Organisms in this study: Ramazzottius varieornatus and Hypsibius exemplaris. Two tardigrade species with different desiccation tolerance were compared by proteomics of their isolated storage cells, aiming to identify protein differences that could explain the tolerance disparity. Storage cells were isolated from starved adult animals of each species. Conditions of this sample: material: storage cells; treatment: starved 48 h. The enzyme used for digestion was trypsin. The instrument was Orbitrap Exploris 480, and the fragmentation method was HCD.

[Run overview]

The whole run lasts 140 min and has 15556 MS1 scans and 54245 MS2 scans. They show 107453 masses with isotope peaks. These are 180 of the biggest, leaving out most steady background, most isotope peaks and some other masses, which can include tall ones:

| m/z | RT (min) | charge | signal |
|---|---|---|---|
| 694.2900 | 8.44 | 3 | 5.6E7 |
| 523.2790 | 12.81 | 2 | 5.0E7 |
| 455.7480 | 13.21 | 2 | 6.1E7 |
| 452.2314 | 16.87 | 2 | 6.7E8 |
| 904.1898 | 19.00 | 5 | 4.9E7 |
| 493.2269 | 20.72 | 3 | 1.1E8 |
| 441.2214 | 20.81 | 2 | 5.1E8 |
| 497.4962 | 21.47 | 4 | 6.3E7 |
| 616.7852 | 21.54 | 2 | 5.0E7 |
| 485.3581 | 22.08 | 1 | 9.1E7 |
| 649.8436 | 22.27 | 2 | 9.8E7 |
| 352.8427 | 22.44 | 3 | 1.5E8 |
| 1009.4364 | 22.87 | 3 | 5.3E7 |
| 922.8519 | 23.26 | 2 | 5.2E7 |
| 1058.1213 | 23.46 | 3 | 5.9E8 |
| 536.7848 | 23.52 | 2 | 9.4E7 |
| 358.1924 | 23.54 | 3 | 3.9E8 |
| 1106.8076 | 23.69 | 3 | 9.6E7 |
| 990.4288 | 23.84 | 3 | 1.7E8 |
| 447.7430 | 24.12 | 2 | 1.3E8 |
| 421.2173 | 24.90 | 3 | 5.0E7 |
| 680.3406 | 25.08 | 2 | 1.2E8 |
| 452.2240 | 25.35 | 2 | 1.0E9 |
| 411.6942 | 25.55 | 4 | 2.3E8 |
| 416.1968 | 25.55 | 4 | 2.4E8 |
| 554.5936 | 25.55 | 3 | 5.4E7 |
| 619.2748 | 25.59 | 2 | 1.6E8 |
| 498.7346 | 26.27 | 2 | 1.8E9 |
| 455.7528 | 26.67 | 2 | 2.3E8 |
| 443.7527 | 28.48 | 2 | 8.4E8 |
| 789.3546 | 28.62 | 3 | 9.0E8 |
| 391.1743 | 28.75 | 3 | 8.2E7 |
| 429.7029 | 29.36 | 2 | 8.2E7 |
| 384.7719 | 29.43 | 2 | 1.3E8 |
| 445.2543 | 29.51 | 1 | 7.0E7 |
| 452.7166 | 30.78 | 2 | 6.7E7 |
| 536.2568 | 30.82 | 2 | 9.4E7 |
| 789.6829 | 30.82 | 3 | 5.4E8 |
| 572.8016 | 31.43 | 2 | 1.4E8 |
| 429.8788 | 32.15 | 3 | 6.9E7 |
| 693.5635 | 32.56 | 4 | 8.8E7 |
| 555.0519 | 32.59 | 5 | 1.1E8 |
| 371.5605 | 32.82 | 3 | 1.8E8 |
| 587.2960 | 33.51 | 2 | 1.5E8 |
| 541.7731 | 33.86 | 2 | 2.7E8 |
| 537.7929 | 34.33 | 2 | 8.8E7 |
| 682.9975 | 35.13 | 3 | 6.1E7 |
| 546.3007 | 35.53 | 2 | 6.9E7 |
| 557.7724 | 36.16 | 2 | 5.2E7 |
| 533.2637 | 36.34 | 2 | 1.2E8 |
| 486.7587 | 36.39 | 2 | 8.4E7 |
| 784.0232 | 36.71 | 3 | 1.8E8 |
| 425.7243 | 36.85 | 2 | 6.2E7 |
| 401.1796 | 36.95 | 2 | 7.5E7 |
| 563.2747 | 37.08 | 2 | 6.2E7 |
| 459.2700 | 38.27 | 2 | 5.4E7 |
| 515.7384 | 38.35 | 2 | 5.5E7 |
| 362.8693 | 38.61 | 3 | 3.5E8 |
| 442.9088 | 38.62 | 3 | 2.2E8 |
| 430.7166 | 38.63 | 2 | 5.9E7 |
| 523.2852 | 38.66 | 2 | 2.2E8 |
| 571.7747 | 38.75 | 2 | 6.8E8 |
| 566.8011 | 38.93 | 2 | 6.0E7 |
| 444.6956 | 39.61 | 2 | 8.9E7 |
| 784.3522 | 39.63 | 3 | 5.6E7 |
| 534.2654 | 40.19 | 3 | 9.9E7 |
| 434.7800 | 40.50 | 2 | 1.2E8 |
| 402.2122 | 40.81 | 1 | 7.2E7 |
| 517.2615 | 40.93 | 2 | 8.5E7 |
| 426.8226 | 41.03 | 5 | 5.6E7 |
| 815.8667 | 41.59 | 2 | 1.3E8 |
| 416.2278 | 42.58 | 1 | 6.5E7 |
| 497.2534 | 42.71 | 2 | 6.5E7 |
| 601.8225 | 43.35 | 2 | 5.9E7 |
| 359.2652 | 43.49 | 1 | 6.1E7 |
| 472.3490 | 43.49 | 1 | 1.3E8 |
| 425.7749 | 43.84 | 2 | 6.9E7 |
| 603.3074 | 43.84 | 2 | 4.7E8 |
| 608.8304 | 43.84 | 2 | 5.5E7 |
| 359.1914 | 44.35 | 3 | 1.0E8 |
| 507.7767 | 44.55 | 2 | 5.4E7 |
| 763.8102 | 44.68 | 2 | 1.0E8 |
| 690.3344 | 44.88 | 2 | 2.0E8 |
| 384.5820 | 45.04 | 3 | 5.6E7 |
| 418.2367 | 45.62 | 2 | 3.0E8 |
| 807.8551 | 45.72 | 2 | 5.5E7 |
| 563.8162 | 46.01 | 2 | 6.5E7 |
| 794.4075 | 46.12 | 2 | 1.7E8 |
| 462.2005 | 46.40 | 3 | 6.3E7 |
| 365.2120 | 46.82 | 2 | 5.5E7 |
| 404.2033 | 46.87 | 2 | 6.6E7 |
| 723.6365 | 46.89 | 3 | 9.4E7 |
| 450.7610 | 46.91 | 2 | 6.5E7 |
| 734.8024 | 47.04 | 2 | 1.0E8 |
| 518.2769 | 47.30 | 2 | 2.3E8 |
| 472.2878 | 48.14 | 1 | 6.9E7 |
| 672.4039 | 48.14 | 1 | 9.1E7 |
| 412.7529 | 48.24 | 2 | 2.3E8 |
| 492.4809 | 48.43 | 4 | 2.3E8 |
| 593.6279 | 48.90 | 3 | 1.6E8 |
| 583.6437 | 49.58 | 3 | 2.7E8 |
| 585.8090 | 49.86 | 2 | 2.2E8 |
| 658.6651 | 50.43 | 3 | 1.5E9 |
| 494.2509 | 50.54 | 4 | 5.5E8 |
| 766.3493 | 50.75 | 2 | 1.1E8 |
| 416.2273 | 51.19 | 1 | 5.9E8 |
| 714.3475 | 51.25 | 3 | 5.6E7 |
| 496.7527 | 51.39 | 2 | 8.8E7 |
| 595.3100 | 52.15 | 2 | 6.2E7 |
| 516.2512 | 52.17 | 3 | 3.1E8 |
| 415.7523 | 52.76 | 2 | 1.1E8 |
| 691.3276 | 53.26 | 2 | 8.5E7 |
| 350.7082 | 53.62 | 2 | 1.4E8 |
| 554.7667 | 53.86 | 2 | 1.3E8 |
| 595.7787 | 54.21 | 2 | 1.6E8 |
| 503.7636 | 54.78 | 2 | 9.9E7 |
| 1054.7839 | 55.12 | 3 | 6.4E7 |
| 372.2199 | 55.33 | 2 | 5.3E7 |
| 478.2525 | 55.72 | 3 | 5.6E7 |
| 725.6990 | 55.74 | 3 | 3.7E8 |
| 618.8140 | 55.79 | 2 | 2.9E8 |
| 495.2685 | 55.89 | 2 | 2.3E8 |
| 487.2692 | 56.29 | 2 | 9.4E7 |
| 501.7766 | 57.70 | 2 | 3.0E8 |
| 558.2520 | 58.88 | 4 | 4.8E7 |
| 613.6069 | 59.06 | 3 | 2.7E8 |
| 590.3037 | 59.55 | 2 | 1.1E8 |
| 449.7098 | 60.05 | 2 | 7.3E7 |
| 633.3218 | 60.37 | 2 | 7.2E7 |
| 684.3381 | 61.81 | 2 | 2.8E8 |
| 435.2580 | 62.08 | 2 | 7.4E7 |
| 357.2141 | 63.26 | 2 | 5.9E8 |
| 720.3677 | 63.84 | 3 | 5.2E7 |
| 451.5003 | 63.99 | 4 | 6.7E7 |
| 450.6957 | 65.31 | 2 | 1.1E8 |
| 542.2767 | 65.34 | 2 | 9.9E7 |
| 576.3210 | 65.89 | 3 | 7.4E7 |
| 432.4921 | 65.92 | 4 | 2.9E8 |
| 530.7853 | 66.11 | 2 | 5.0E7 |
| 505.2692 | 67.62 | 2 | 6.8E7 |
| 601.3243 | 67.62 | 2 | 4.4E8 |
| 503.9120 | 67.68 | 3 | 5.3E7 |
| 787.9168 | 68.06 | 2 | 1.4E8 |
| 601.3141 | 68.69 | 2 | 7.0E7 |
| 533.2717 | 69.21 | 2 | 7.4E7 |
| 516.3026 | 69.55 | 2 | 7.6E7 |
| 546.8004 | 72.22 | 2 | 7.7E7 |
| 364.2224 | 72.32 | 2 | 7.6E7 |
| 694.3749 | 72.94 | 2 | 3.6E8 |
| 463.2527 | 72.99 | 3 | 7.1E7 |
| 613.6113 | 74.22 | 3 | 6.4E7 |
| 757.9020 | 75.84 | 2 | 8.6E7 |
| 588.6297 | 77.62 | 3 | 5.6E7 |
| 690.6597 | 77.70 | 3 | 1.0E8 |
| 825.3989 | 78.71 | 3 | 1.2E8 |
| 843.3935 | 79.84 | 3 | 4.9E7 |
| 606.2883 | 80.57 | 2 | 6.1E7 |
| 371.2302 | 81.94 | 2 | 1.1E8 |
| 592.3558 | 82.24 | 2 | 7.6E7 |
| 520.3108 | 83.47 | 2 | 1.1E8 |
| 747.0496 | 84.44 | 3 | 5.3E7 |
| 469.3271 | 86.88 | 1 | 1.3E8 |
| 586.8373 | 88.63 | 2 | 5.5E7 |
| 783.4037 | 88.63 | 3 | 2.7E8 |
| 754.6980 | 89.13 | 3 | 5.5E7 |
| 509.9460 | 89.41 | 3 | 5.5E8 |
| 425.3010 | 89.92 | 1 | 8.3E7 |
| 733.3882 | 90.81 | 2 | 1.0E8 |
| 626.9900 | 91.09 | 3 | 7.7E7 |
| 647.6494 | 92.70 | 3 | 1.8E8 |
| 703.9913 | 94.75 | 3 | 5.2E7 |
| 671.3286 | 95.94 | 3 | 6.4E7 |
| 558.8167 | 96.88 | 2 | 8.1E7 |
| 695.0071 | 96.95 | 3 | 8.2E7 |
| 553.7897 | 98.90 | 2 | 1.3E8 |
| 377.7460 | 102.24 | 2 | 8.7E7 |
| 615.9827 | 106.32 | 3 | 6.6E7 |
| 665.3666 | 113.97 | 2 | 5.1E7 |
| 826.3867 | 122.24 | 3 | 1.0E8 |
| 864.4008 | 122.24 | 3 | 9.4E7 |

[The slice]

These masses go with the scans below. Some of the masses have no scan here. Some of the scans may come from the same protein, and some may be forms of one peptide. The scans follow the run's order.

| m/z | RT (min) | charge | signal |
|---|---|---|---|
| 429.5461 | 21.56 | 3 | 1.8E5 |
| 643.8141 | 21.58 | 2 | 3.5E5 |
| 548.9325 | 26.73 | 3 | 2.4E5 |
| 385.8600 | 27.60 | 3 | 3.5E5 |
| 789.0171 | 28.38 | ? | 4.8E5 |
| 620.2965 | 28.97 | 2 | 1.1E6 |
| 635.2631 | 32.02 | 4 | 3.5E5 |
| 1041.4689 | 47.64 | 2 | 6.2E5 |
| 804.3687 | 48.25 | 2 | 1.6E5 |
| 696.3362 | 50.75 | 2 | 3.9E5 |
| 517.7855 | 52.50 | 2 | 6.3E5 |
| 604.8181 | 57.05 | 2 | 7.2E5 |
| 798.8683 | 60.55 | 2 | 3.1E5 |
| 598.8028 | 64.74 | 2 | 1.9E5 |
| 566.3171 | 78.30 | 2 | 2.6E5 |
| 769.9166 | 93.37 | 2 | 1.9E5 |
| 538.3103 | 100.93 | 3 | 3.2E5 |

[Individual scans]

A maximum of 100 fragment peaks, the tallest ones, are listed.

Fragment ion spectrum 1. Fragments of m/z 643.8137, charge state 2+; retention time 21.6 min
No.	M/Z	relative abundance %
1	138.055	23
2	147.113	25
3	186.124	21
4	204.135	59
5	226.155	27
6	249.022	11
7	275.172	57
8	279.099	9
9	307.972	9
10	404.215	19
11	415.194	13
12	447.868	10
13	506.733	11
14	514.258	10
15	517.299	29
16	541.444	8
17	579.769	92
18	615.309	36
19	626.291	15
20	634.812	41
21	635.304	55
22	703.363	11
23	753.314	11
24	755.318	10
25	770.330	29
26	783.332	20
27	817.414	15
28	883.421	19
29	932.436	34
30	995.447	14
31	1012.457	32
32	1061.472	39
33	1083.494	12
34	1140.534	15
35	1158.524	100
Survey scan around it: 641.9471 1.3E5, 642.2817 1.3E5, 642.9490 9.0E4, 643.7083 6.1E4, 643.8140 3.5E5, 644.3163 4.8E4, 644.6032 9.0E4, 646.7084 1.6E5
First choice: KPEDNADLEAGK - very high, 99%
Protein: Uncharacterized protein (RvY_15436-1, A0A1D1VW62)
Peak identities: 1158.524 [y11], 579.769 [y11(2+)], 204.135 [y2], 275.172 [y3], 635.304 [precursor-17(2+)], 634.812 [precursor-18(2+)], 1061.472 [y10], 932.436 [y9], 1012.457 [b9], 517.299 [y5], 770.330 [b7], 226.155 [b2], 147.113 [y1], 186.124 [y2-18], 883.421 [b8], 404.215 [y4], 817.414 [y8], 1083.494 [b10], 506.733 [b9(2+)], 703.363 [y7], 753.314 [b7-17]

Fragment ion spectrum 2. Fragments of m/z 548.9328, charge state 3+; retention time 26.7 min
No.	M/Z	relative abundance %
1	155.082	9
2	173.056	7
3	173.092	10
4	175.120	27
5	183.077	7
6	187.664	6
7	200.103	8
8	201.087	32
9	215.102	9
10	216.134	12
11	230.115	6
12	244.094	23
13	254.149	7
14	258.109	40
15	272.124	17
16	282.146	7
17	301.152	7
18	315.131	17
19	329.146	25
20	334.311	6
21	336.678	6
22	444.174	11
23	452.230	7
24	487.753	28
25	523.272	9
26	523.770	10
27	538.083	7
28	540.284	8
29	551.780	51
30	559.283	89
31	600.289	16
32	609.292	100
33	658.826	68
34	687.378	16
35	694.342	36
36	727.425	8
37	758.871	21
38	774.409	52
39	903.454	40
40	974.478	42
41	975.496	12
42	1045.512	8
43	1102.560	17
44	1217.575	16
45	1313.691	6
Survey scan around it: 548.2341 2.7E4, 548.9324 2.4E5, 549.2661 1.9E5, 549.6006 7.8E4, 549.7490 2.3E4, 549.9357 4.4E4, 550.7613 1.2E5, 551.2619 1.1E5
First choice: GAEAVDGAAESKPATDR - very high, 99%
Protein: Uncharacterized protein (RvY_15436-1, A0A1D1VW62)
Peak identities: 609.292 [y12(2+)], 559.283 [y5], 658.826 [y13(2+)], 774.409 [y7], 551.780 [y11(2+)], 974.478 [y9], 903.454 [y8], 258.109 [b3], 694.342 [y14(2+)], 201.087 [internal-AE], 487.753 [y9(2+)], 175.120 [y1], 329.146 [b4], 244.094 [internal-DGA], 758.871 [y15(2+)], 272.124 [internal-AEA], 1102.560 [y11], 315.131 [internal-DGAA], 1217.575 [y12], 600.289 [y12-18(2+)], 687.378 [y6], 216.134 [internal-SK], 173.092 [internal-AT], 523.770 [y10(2+) M+1], 215.102 [internal-VD], 523.272 [y10(2+)], 155.082 [internal-AT-18], 200.103 [internal-GAA], 452.230 [y8(2+)], 173.056 [internal-DG], 183.077 [internal-AE-18], 301.152 [a4], 230.115 [a3]

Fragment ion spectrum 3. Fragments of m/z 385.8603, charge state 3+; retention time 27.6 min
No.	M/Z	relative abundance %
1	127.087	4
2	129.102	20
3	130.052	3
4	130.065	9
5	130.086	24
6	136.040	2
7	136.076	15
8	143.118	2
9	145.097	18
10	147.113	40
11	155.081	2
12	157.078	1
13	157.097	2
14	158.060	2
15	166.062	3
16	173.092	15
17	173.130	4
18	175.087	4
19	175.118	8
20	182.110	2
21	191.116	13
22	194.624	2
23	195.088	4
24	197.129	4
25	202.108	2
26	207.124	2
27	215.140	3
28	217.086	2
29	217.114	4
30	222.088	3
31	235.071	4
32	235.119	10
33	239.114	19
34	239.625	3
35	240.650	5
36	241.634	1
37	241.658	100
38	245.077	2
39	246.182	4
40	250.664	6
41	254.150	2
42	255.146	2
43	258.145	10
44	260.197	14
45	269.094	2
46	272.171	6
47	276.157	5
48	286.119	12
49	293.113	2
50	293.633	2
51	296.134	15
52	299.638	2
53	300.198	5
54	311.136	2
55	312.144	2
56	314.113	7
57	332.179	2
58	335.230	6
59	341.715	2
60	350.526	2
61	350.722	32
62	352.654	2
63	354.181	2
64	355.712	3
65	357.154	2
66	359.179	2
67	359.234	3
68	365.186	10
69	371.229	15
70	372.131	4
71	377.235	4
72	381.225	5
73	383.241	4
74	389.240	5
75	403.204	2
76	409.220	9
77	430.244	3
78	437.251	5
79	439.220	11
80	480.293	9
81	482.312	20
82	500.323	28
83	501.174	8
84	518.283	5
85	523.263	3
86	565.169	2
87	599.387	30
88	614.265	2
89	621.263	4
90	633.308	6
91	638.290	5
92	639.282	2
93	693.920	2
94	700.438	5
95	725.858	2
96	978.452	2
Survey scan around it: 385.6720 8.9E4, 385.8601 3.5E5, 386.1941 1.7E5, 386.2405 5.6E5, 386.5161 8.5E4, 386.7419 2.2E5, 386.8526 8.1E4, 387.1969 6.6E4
First choice: THGLNDEEIK - very high, 99%
Protein: Urocanate hydratase (RvY_14481-1, A0A1D1VRI0)
Peak identities: 147.113 [y1], 130.086 [y1-17], 129.102 [y1-18], 239.114 [b2], 296.134 [b3], 371.229 [y3-18], 260.197 [y2], 409.220 [b4], 633.308 [y5], 518.283 [y4], 389.240 [y3], 638.290 [b6], 381.225 [a4], 621.263 [b6-17], 523.263 [b5], 311.136 [b6-17(2+)]

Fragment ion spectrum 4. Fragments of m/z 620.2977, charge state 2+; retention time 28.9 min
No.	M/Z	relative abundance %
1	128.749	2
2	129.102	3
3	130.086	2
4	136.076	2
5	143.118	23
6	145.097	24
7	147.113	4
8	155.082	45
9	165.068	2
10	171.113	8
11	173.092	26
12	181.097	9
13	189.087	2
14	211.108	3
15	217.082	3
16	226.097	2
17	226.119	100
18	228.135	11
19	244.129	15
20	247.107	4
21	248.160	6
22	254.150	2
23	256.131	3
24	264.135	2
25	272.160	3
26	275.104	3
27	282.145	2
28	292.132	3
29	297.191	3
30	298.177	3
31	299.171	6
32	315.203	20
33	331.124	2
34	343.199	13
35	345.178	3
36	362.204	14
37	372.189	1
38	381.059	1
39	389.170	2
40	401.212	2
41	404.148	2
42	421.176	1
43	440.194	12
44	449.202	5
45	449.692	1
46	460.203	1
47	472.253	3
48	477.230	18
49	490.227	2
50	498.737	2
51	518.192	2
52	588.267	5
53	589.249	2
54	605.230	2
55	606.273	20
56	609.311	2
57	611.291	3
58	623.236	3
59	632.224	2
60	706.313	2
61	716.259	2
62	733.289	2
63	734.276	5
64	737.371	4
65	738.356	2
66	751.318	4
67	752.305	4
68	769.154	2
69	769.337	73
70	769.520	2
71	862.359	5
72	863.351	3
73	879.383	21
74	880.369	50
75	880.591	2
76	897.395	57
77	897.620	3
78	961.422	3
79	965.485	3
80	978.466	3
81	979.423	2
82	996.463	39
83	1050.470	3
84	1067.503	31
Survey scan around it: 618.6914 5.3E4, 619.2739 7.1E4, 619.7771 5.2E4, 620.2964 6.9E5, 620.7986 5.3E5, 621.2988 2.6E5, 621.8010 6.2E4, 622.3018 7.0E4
First choice: ATAVQYEDNTK - very high, 99%
Protein: Urocanate hydratase (RvY_14481-1, A0A1D1VRI0)
Peak identities: 226.119 [b3-18], 769.337 [y6], 897.395 [y7], 880.369 [y7-17], 155.082 [b2-18], 996.463 [y8], 1067.503 [y9], 173.092 [b2], 145.097 [a2], 143.118 [internal-AV-28], 879.383 [y7-18], 606.273 [y5], 315.203 [a4], 477.230 [y4], 244.129 [b3], 362.204 [y3], 343.199 [b4], 440.194 [y7-18(2+)], 228.135 [internal-VQ], 171.113 [internal-AV], 248.160 [y2], 299.171 [internal-AVQ], 588.267 [y5-18], 449.202 [y7(2+)], 147.113 [y1], 752.305 [y6-17], 345.178 [y3-17], 611.291 [precursor-18(2+)], 272.160 [internal-TAV], 1050.470 [y9-17], 292.132 [internal-QY], 129.102 [y1-18], 498.737 [y8(2+)], 254.150 [internal-TAV-18], 130.086 [y1-17], 264.135 [internal-QY-28], 136.076 [imm Y], 589.249 [y5-17], 490.227 [y8-17(2+)], 331.124 [internal-DNT], 460.203 [y4-17]

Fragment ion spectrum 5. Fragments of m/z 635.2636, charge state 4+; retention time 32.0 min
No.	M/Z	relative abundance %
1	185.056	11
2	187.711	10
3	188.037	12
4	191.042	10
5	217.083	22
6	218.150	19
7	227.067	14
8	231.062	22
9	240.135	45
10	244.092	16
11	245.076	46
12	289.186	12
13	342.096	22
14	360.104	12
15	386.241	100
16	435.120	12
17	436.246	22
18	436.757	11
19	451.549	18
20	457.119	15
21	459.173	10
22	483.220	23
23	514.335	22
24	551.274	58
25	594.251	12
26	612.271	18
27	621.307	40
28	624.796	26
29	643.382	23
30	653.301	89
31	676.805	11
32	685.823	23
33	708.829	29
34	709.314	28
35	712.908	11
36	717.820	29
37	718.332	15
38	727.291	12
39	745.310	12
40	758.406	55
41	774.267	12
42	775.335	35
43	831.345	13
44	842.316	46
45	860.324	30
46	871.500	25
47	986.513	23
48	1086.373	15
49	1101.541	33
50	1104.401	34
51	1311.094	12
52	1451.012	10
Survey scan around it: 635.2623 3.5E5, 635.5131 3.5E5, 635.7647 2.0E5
First choice: EKNEEDDEDEGM(ox)DDLDEKPAAK - very high, 99%
Protein: Uncharacterized protein (RvY_15436-1, A0A1D1VW62)
Peak identities: 386.241 [y4], 653.301 [y12(2+)], 551.274 [y10(2+)], 758.406 [y7], 245.076 [internal-ED], 842.316 [b7-18], 240.135 [b2-18], 621.307 [y12-64(2+)], 775.335 [y14(2+)], 1104.401 [b9], 1101.541 [y10], 860.324 [b7], 708.829 [y13-18(2+)], 717.820 [y13(2+)], 709.314 [y13-17(2+)], 624.796 [y11(2+)], 871.500 [y8], 483.220 [b4-18], 685.823 [y13-64(2+)], 643.382 [y6], 986.513 [y9], 342.096 [internal-EDD-18], 436.246 [y8(2+)], 217.083 [internal-ED-28], 514.335 [y5], 231.062 [internal-DD], 218.150 [y2], 612.271 [b5-18], 244.092 [internal-NE], 1086.373 [b9-18], 227.067 [internal-ED-18], 831.345 [y15-17(2+)], 745.310 [b6], 289.186 [y3], 435.120 [internal-GM(ox)DD], 360.104 [internal-EDD], 727.291 [b6-18], 459.173 [internal-DDLD]

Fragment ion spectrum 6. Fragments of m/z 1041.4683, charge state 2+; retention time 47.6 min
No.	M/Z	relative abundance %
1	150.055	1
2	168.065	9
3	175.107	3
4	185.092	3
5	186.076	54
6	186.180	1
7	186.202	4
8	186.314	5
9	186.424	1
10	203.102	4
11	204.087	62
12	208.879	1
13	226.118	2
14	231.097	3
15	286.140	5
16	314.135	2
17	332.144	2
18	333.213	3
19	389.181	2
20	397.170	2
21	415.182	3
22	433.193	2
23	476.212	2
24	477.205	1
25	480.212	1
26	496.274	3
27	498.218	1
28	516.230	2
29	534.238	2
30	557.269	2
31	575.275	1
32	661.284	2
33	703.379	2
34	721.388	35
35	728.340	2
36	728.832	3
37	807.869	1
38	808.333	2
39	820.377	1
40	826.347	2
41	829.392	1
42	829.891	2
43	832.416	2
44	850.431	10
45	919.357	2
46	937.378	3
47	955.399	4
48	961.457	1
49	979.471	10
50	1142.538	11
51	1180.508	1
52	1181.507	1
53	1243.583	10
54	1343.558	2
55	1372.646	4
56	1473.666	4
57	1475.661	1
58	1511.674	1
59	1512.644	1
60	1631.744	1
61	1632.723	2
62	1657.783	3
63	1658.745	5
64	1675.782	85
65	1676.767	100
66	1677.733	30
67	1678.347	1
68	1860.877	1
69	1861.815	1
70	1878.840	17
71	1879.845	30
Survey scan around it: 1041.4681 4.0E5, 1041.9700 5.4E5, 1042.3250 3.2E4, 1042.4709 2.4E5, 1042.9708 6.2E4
First choice: no confident match

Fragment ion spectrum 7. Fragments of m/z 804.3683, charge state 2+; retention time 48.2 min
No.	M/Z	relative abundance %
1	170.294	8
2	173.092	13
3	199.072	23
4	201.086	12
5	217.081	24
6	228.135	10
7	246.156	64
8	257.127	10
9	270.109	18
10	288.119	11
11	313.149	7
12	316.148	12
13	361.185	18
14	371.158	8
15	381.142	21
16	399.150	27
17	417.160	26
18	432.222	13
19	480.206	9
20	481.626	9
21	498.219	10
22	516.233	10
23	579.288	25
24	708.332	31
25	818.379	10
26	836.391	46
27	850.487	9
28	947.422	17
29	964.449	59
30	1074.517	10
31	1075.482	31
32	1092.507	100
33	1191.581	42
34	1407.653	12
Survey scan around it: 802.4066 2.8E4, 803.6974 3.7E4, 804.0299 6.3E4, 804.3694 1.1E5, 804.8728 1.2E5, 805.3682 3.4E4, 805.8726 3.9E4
First choice: EASEVQQQEFADAR - very high, 99%
Protein: F-actin-capping protein subunit alpha (RvY_05250-1, A0A1D1UY30)
Peak identities: 1092.507 [y9], 246.156 [y2], 964.449 [y8], 836.391 [y7], 1191.581 [y10], 1075.482 [y9-17], 708.332 [y6], 399.150 [b4-18], 417.160 [b4], 579.288 [y5], 217.081 [internal-SE], 199.072 [internal-SE-18], 361.185 [y3], 270.109 [b3-18], 947.422 [y8-17], 432.222 [y4], 173.092 [a2], 1407.653 [y12], 316.148 [internal-SEV], 201.086 [b2], 288.119 [b3], 257.127 [internal-QQ], 228.135 [internal-VQ], 516.233 [b5], 818.379 [y7-18], 498.219 [b5-18]

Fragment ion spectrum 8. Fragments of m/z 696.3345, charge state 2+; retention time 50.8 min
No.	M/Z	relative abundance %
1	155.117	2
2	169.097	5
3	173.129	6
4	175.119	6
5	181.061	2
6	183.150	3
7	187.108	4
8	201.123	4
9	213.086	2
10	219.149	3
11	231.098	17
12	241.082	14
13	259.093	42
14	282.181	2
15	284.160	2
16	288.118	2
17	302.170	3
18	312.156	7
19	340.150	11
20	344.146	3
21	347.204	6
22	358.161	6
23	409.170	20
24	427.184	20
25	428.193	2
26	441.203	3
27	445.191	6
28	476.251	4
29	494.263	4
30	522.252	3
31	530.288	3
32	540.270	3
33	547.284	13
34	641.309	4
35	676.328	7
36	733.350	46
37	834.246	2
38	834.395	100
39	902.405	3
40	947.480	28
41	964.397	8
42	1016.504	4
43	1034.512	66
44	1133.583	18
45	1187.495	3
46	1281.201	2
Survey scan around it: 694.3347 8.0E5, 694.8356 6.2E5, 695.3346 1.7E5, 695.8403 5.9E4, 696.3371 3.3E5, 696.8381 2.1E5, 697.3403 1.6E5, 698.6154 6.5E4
First choice: EEVSITGEAETAR - very high, 99%
Protein: F-actin-capping protein subunit alpha (RvY_05250-1, A0A1D1UY30)
Peak identities: 834.395 [y8], 1034.512 [y10], 733.350 [y7], 259.093 [b2], 947.480 [y9], 427.184 [b4-18], 1133.583 [y11], 231.098 [a2], 241.082 [b2-18], 547.284 [y5], 340.150 [b3-18], 676.328 [y6], 175.119 [y1], 347.204 [y3], 358.161 [b3], 173.129 [internal-SI-28], 445.191 [b4], 169.097 [internal-VS-18], 187.108 [internal-VS], 476.251 [y4], 641.309 [b6-18], 1016.504 [y10-18], 201.123 [internal-SI], 540.270 [b5-18], 302.170 [internal-SIT], 284.160 [internal-SIT-18], 288.118 [internal-TGE]

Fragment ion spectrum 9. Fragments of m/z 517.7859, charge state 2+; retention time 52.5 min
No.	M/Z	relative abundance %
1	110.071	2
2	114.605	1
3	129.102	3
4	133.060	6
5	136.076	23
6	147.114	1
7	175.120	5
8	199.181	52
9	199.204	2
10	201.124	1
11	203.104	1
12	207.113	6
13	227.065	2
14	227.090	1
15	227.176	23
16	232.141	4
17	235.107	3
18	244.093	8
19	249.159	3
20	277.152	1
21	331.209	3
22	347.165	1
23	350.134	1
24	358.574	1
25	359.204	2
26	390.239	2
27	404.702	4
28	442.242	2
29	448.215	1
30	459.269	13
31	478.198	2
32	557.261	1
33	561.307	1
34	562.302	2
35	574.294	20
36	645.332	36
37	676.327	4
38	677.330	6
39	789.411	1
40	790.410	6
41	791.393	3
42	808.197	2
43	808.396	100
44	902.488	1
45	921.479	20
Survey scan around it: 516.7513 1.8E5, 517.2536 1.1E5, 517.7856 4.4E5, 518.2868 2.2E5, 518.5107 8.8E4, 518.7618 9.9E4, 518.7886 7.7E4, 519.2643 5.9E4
First choice: ILYADQVGR - very high, 99%
Protein: Urocanate hydratase (RvY_14481-1, A0A1D1VRI0)
Peak identities: 808.396 [y7], 199.181 [a2], 645.332 [y6], 227.176 [b2], 136.076 [imm Y], 574.294 [y5], 921.479 [y8], 459.269 [y4], 244.093 [internal-DQ], 207.113 [internal-YA-28], 175.120 [y1], 232.141 [y2], 404.702 [y7(2+)], 235.107 [internal-YA], 331.209 [y3], 442.242 [y4-17], 390.239 [b3], 350.134 [internal-YAD]

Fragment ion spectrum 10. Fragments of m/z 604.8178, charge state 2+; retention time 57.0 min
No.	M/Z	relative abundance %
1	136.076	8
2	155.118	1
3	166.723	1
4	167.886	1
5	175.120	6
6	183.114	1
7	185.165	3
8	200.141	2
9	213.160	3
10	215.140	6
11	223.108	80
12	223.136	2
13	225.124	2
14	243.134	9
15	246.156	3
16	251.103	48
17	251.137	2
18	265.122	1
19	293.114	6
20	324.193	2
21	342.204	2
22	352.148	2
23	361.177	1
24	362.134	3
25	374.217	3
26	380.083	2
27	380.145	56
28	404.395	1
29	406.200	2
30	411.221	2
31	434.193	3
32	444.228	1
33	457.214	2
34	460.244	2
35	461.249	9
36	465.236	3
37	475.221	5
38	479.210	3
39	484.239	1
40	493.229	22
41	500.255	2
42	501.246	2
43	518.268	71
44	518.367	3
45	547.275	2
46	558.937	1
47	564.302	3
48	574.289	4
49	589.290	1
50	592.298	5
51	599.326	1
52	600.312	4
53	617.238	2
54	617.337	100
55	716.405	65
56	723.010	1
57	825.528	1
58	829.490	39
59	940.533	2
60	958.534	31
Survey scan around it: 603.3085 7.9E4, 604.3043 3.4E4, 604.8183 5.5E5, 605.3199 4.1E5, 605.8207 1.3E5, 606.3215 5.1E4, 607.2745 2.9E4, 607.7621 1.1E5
First choice: SYELVVGSQAR - very high, 99%
Protein: Urocanate hydratase (RvY_14481-1, A0A1D1VRI0)
Peak identities: 617.337 [y6], 223.108 [a2], 518.268 [y5], 716.405 [y7], 380.145 [b3], 251.103 [b2], 829.490 [y8], 958.534 [y9], 493.229 [b4], 243.134 [internal-EL], 461.249 [y4], 136.076 [imm Y], 293.114 [internal-YE], 175.120 [y1], 215.140 [internal-EL-28], 592.298 [b5], 475.221 [b4-18], 574.289 [b5-18], 600.312 [y6-17], 362.134 [b3-18], 465.236 [a4], 185.165 [internal-LV-28], 564.302 [a5], 374.217 [y3], 213.160 [internal-LV], 246.156 [y2], 342.204 [internal-ELV], 324.193 [internal-ELV-18], 501.246 [y5-17], 406.200 [internal-YEL], 352.148 [a3], 500.255 [y5-18], 225.124 [internal-EL-18], 599.326 [y6-18]

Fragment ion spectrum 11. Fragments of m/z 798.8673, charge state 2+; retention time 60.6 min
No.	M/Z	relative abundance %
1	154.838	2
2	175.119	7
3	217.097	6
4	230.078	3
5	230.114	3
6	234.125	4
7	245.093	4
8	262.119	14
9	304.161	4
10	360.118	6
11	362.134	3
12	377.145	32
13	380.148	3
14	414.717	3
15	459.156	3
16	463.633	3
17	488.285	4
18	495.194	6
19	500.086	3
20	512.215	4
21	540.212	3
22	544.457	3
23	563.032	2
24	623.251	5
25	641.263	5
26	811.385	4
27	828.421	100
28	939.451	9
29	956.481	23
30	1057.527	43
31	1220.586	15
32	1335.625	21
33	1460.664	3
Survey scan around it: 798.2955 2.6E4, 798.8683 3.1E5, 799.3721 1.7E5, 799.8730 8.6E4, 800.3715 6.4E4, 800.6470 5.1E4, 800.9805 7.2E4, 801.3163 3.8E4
First choice: no peptide assigned

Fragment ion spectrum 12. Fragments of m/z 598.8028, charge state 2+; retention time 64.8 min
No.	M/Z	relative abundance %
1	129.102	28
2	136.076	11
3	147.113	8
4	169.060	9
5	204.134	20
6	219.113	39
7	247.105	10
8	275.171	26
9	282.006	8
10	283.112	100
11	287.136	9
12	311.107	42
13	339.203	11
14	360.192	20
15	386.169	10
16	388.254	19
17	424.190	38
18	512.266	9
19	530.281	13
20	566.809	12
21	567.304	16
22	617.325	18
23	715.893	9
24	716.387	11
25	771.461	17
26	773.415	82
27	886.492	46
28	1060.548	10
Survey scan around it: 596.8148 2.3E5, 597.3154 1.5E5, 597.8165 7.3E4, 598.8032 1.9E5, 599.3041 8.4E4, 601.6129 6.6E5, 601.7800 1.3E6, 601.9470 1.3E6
First choice: M(ox)YLGVNDLAGK - very high, 99%
Protein: Urocanate hydratase (RvY_14481-1, A0A1D1VRI0)
Peak identities: 283.112 [a2], 773.415 [y8], 886.492 [y9], 311.107 [b2], 424.190 [b3], 129.102 [y1-18], 275.171 [y3], 204.134 [y2], 360.192 [b3-64], 388.254 [y4], 617.325 [y6], 136.076 [imm Y], 716.387 [y7], 386.169 [internal-GVND], 247.105 [b2-64], 147.113 [y1]

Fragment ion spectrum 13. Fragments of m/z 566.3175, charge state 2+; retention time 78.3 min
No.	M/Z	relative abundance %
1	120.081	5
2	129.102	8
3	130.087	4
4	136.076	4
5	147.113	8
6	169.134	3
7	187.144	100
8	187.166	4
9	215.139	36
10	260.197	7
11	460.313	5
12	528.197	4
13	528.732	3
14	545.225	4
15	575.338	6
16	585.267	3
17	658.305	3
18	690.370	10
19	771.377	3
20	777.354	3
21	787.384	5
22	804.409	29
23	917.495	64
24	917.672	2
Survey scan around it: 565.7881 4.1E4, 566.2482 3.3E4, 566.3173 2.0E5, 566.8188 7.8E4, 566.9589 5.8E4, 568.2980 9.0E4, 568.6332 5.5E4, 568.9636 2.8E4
First choice: TLLNDDSLLK - very high, 99%
Protein: F-actin-capping protein subunit alpha (RvY_05250-1, A0A1D1UY30)
Peak identities: 187.144 [a2], 917.495 [y8], 215.139 [b2], 804.409 [y7], 690.370 [y6], 129.102 [y1-18], 147.113 [y1], 260.197 [y2], 575.338 [y5], 460.313 [y4], 787.384 [y7-17], 130.087 [y1-17]

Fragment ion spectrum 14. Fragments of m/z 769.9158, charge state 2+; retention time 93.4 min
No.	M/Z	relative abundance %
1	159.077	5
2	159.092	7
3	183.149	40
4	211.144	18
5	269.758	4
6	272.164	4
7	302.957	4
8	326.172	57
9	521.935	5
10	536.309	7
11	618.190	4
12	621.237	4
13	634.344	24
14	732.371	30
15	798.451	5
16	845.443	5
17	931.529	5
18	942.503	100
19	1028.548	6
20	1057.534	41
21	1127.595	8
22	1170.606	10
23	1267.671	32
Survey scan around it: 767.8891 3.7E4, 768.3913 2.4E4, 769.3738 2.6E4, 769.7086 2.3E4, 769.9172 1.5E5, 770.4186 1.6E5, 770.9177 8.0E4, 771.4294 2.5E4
First choice: TGIPIDPLPEYAPR - very high, 99%
Protein: Urocanate hydratase (RvY_14481-1, A0A1D1VRI0)
Peak identities: 942.503 [y8], 326.172 [internal-PID], 1057.534 [y9], 183.149 [internal-IP-28], 1267.671 [b12], 732.371 [y6], 634.344 [y11(2+)], 211.144 [internal-IP], 1170.606 [y10], 536.309 [internal-PIDPL], 159.077 [b2], 845.443 [y7], 272.164 [b3]

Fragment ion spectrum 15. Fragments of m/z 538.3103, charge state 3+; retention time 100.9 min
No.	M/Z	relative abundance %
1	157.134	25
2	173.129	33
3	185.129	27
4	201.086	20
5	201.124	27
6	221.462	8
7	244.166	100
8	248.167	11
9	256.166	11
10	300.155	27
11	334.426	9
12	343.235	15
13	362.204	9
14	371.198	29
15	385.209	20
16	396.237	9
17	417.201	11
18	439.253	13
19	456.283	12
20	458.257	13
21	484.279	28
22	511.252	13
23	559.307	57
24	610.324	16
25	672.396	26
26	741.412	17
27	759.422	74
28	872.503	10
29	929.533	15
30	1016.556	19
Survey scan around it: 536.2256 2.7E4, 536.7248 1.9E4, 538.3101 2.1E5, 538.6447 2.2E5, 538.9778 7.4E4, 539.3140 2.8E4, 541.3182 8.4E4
First choice: IAAEVLSGLSLTDVPK - very high, 99%
Protein: Urocanate hydratase (RvY_14481-1, A0A1D1VRI0)
Peak identities: 244.166 [y2], 759.422 [y7], 559.307 [y5], 173.129 [internal-LS-28], 484.279 [b5], 300.155 [internal-AEV], 185.129 [b2], 201.124 [internal-LS], 672.396 [y6], 157.134 [a2], 385.209 [b4], 201.086 [internal-AE], 1016.556 [y10], 741.412 [b8], 929.533 [y9], 343.235 [y3], 458.257 [y4], 456.283 [a5], 417.201 [internal-SLTD], 256.166 [b3], 872.503 [y8]

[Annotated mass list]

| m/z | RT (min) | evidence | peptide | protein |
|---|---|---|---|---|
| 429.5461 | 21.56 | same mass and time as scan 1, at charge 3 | KPEDNADLEAGK | Uncharacterized protein (A0A1D1VW62) |
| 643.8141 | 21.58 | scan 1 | KPEDNADLEAGK | Uncharacterized protein (A0A1D1VW62) |
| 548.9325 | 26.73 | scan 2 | GAEAVDGAAESKPATDR | Uncharacterized protein (A0A1D1VW62) |
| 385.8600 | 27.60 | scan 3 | THGLNDEEIK | Urocanate hydratase (A0A1D1VRI0) |
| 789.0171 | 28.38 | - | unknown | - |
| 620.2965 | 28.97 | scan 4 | ATAVQYEDNTK | Urocanate hydratase (A0A1D1VRI0) |
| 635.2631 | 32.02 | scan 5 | EKNEEDDEDEGM(ox)DDLDEKPAAK | Uncharacterized protein (A0A1D1VW62) |
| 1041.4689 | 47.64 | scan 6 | unknown | - |
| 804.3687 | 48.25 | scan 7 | EASEVQQQEFADAR | F-actin-capping protein subunit alpha (A0A1D1UY30) |
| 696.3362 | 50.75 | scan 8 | EEVSITGEAETAR | F-actin-capping protein subunit alpha (A0A1D1UY30) |
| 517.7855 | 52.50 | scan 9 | ILYADQVGR | Urocanate hydratase (A0A1D1VRI0) |
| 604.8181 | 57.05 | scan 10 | SYELVVGSQAR | Urocanate hydratase (A0A1D1VRI0) |
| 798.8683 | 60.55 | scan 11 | unknown | - |
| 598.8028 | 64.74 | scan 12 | M(ox)YLGVNDLAGK | Urocanate hydratase (A0A1D1VRI0) |
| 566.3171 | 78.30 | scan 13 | TLLNDDSLLK | F-actin-capping protein subunit alpha (A0A1D1UY30) |
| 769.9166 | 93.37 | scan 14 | TGIPIDPLPEYAPR | Urocanate hydratase (A0A1D1VRI0) |
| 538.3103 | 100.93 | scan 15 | IAAEVLSGLSLTDVPK | Urocanate hydratase (A0A1D1VRI0) |

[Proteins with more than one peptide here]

- Scans 1, 2 and 5: 3 peptides of Uncharacterized protein (RvY_15436-1, A0A1D1VW62). These scans cover residues 35-51, 90-101 and 308-329 of its 359 residues.
- Scans 3, 4, 9, 10, 12, 14 and 15: 7 peptides of Urocanate hydratase (RvY_14481-1, A0A1D1VRI0). These scans cover residues 10-23, 34-43, 233-243, 467-493 and 500-519 of its 670 residues.
- Scans 7, 8 and 13: 3 peptides of F-actin-capping protein subunit alpha (RvY_05250-1, A0A1D1UY30). These scans cover residues 38-47, 104-117 and 217-229 of its 292 residues.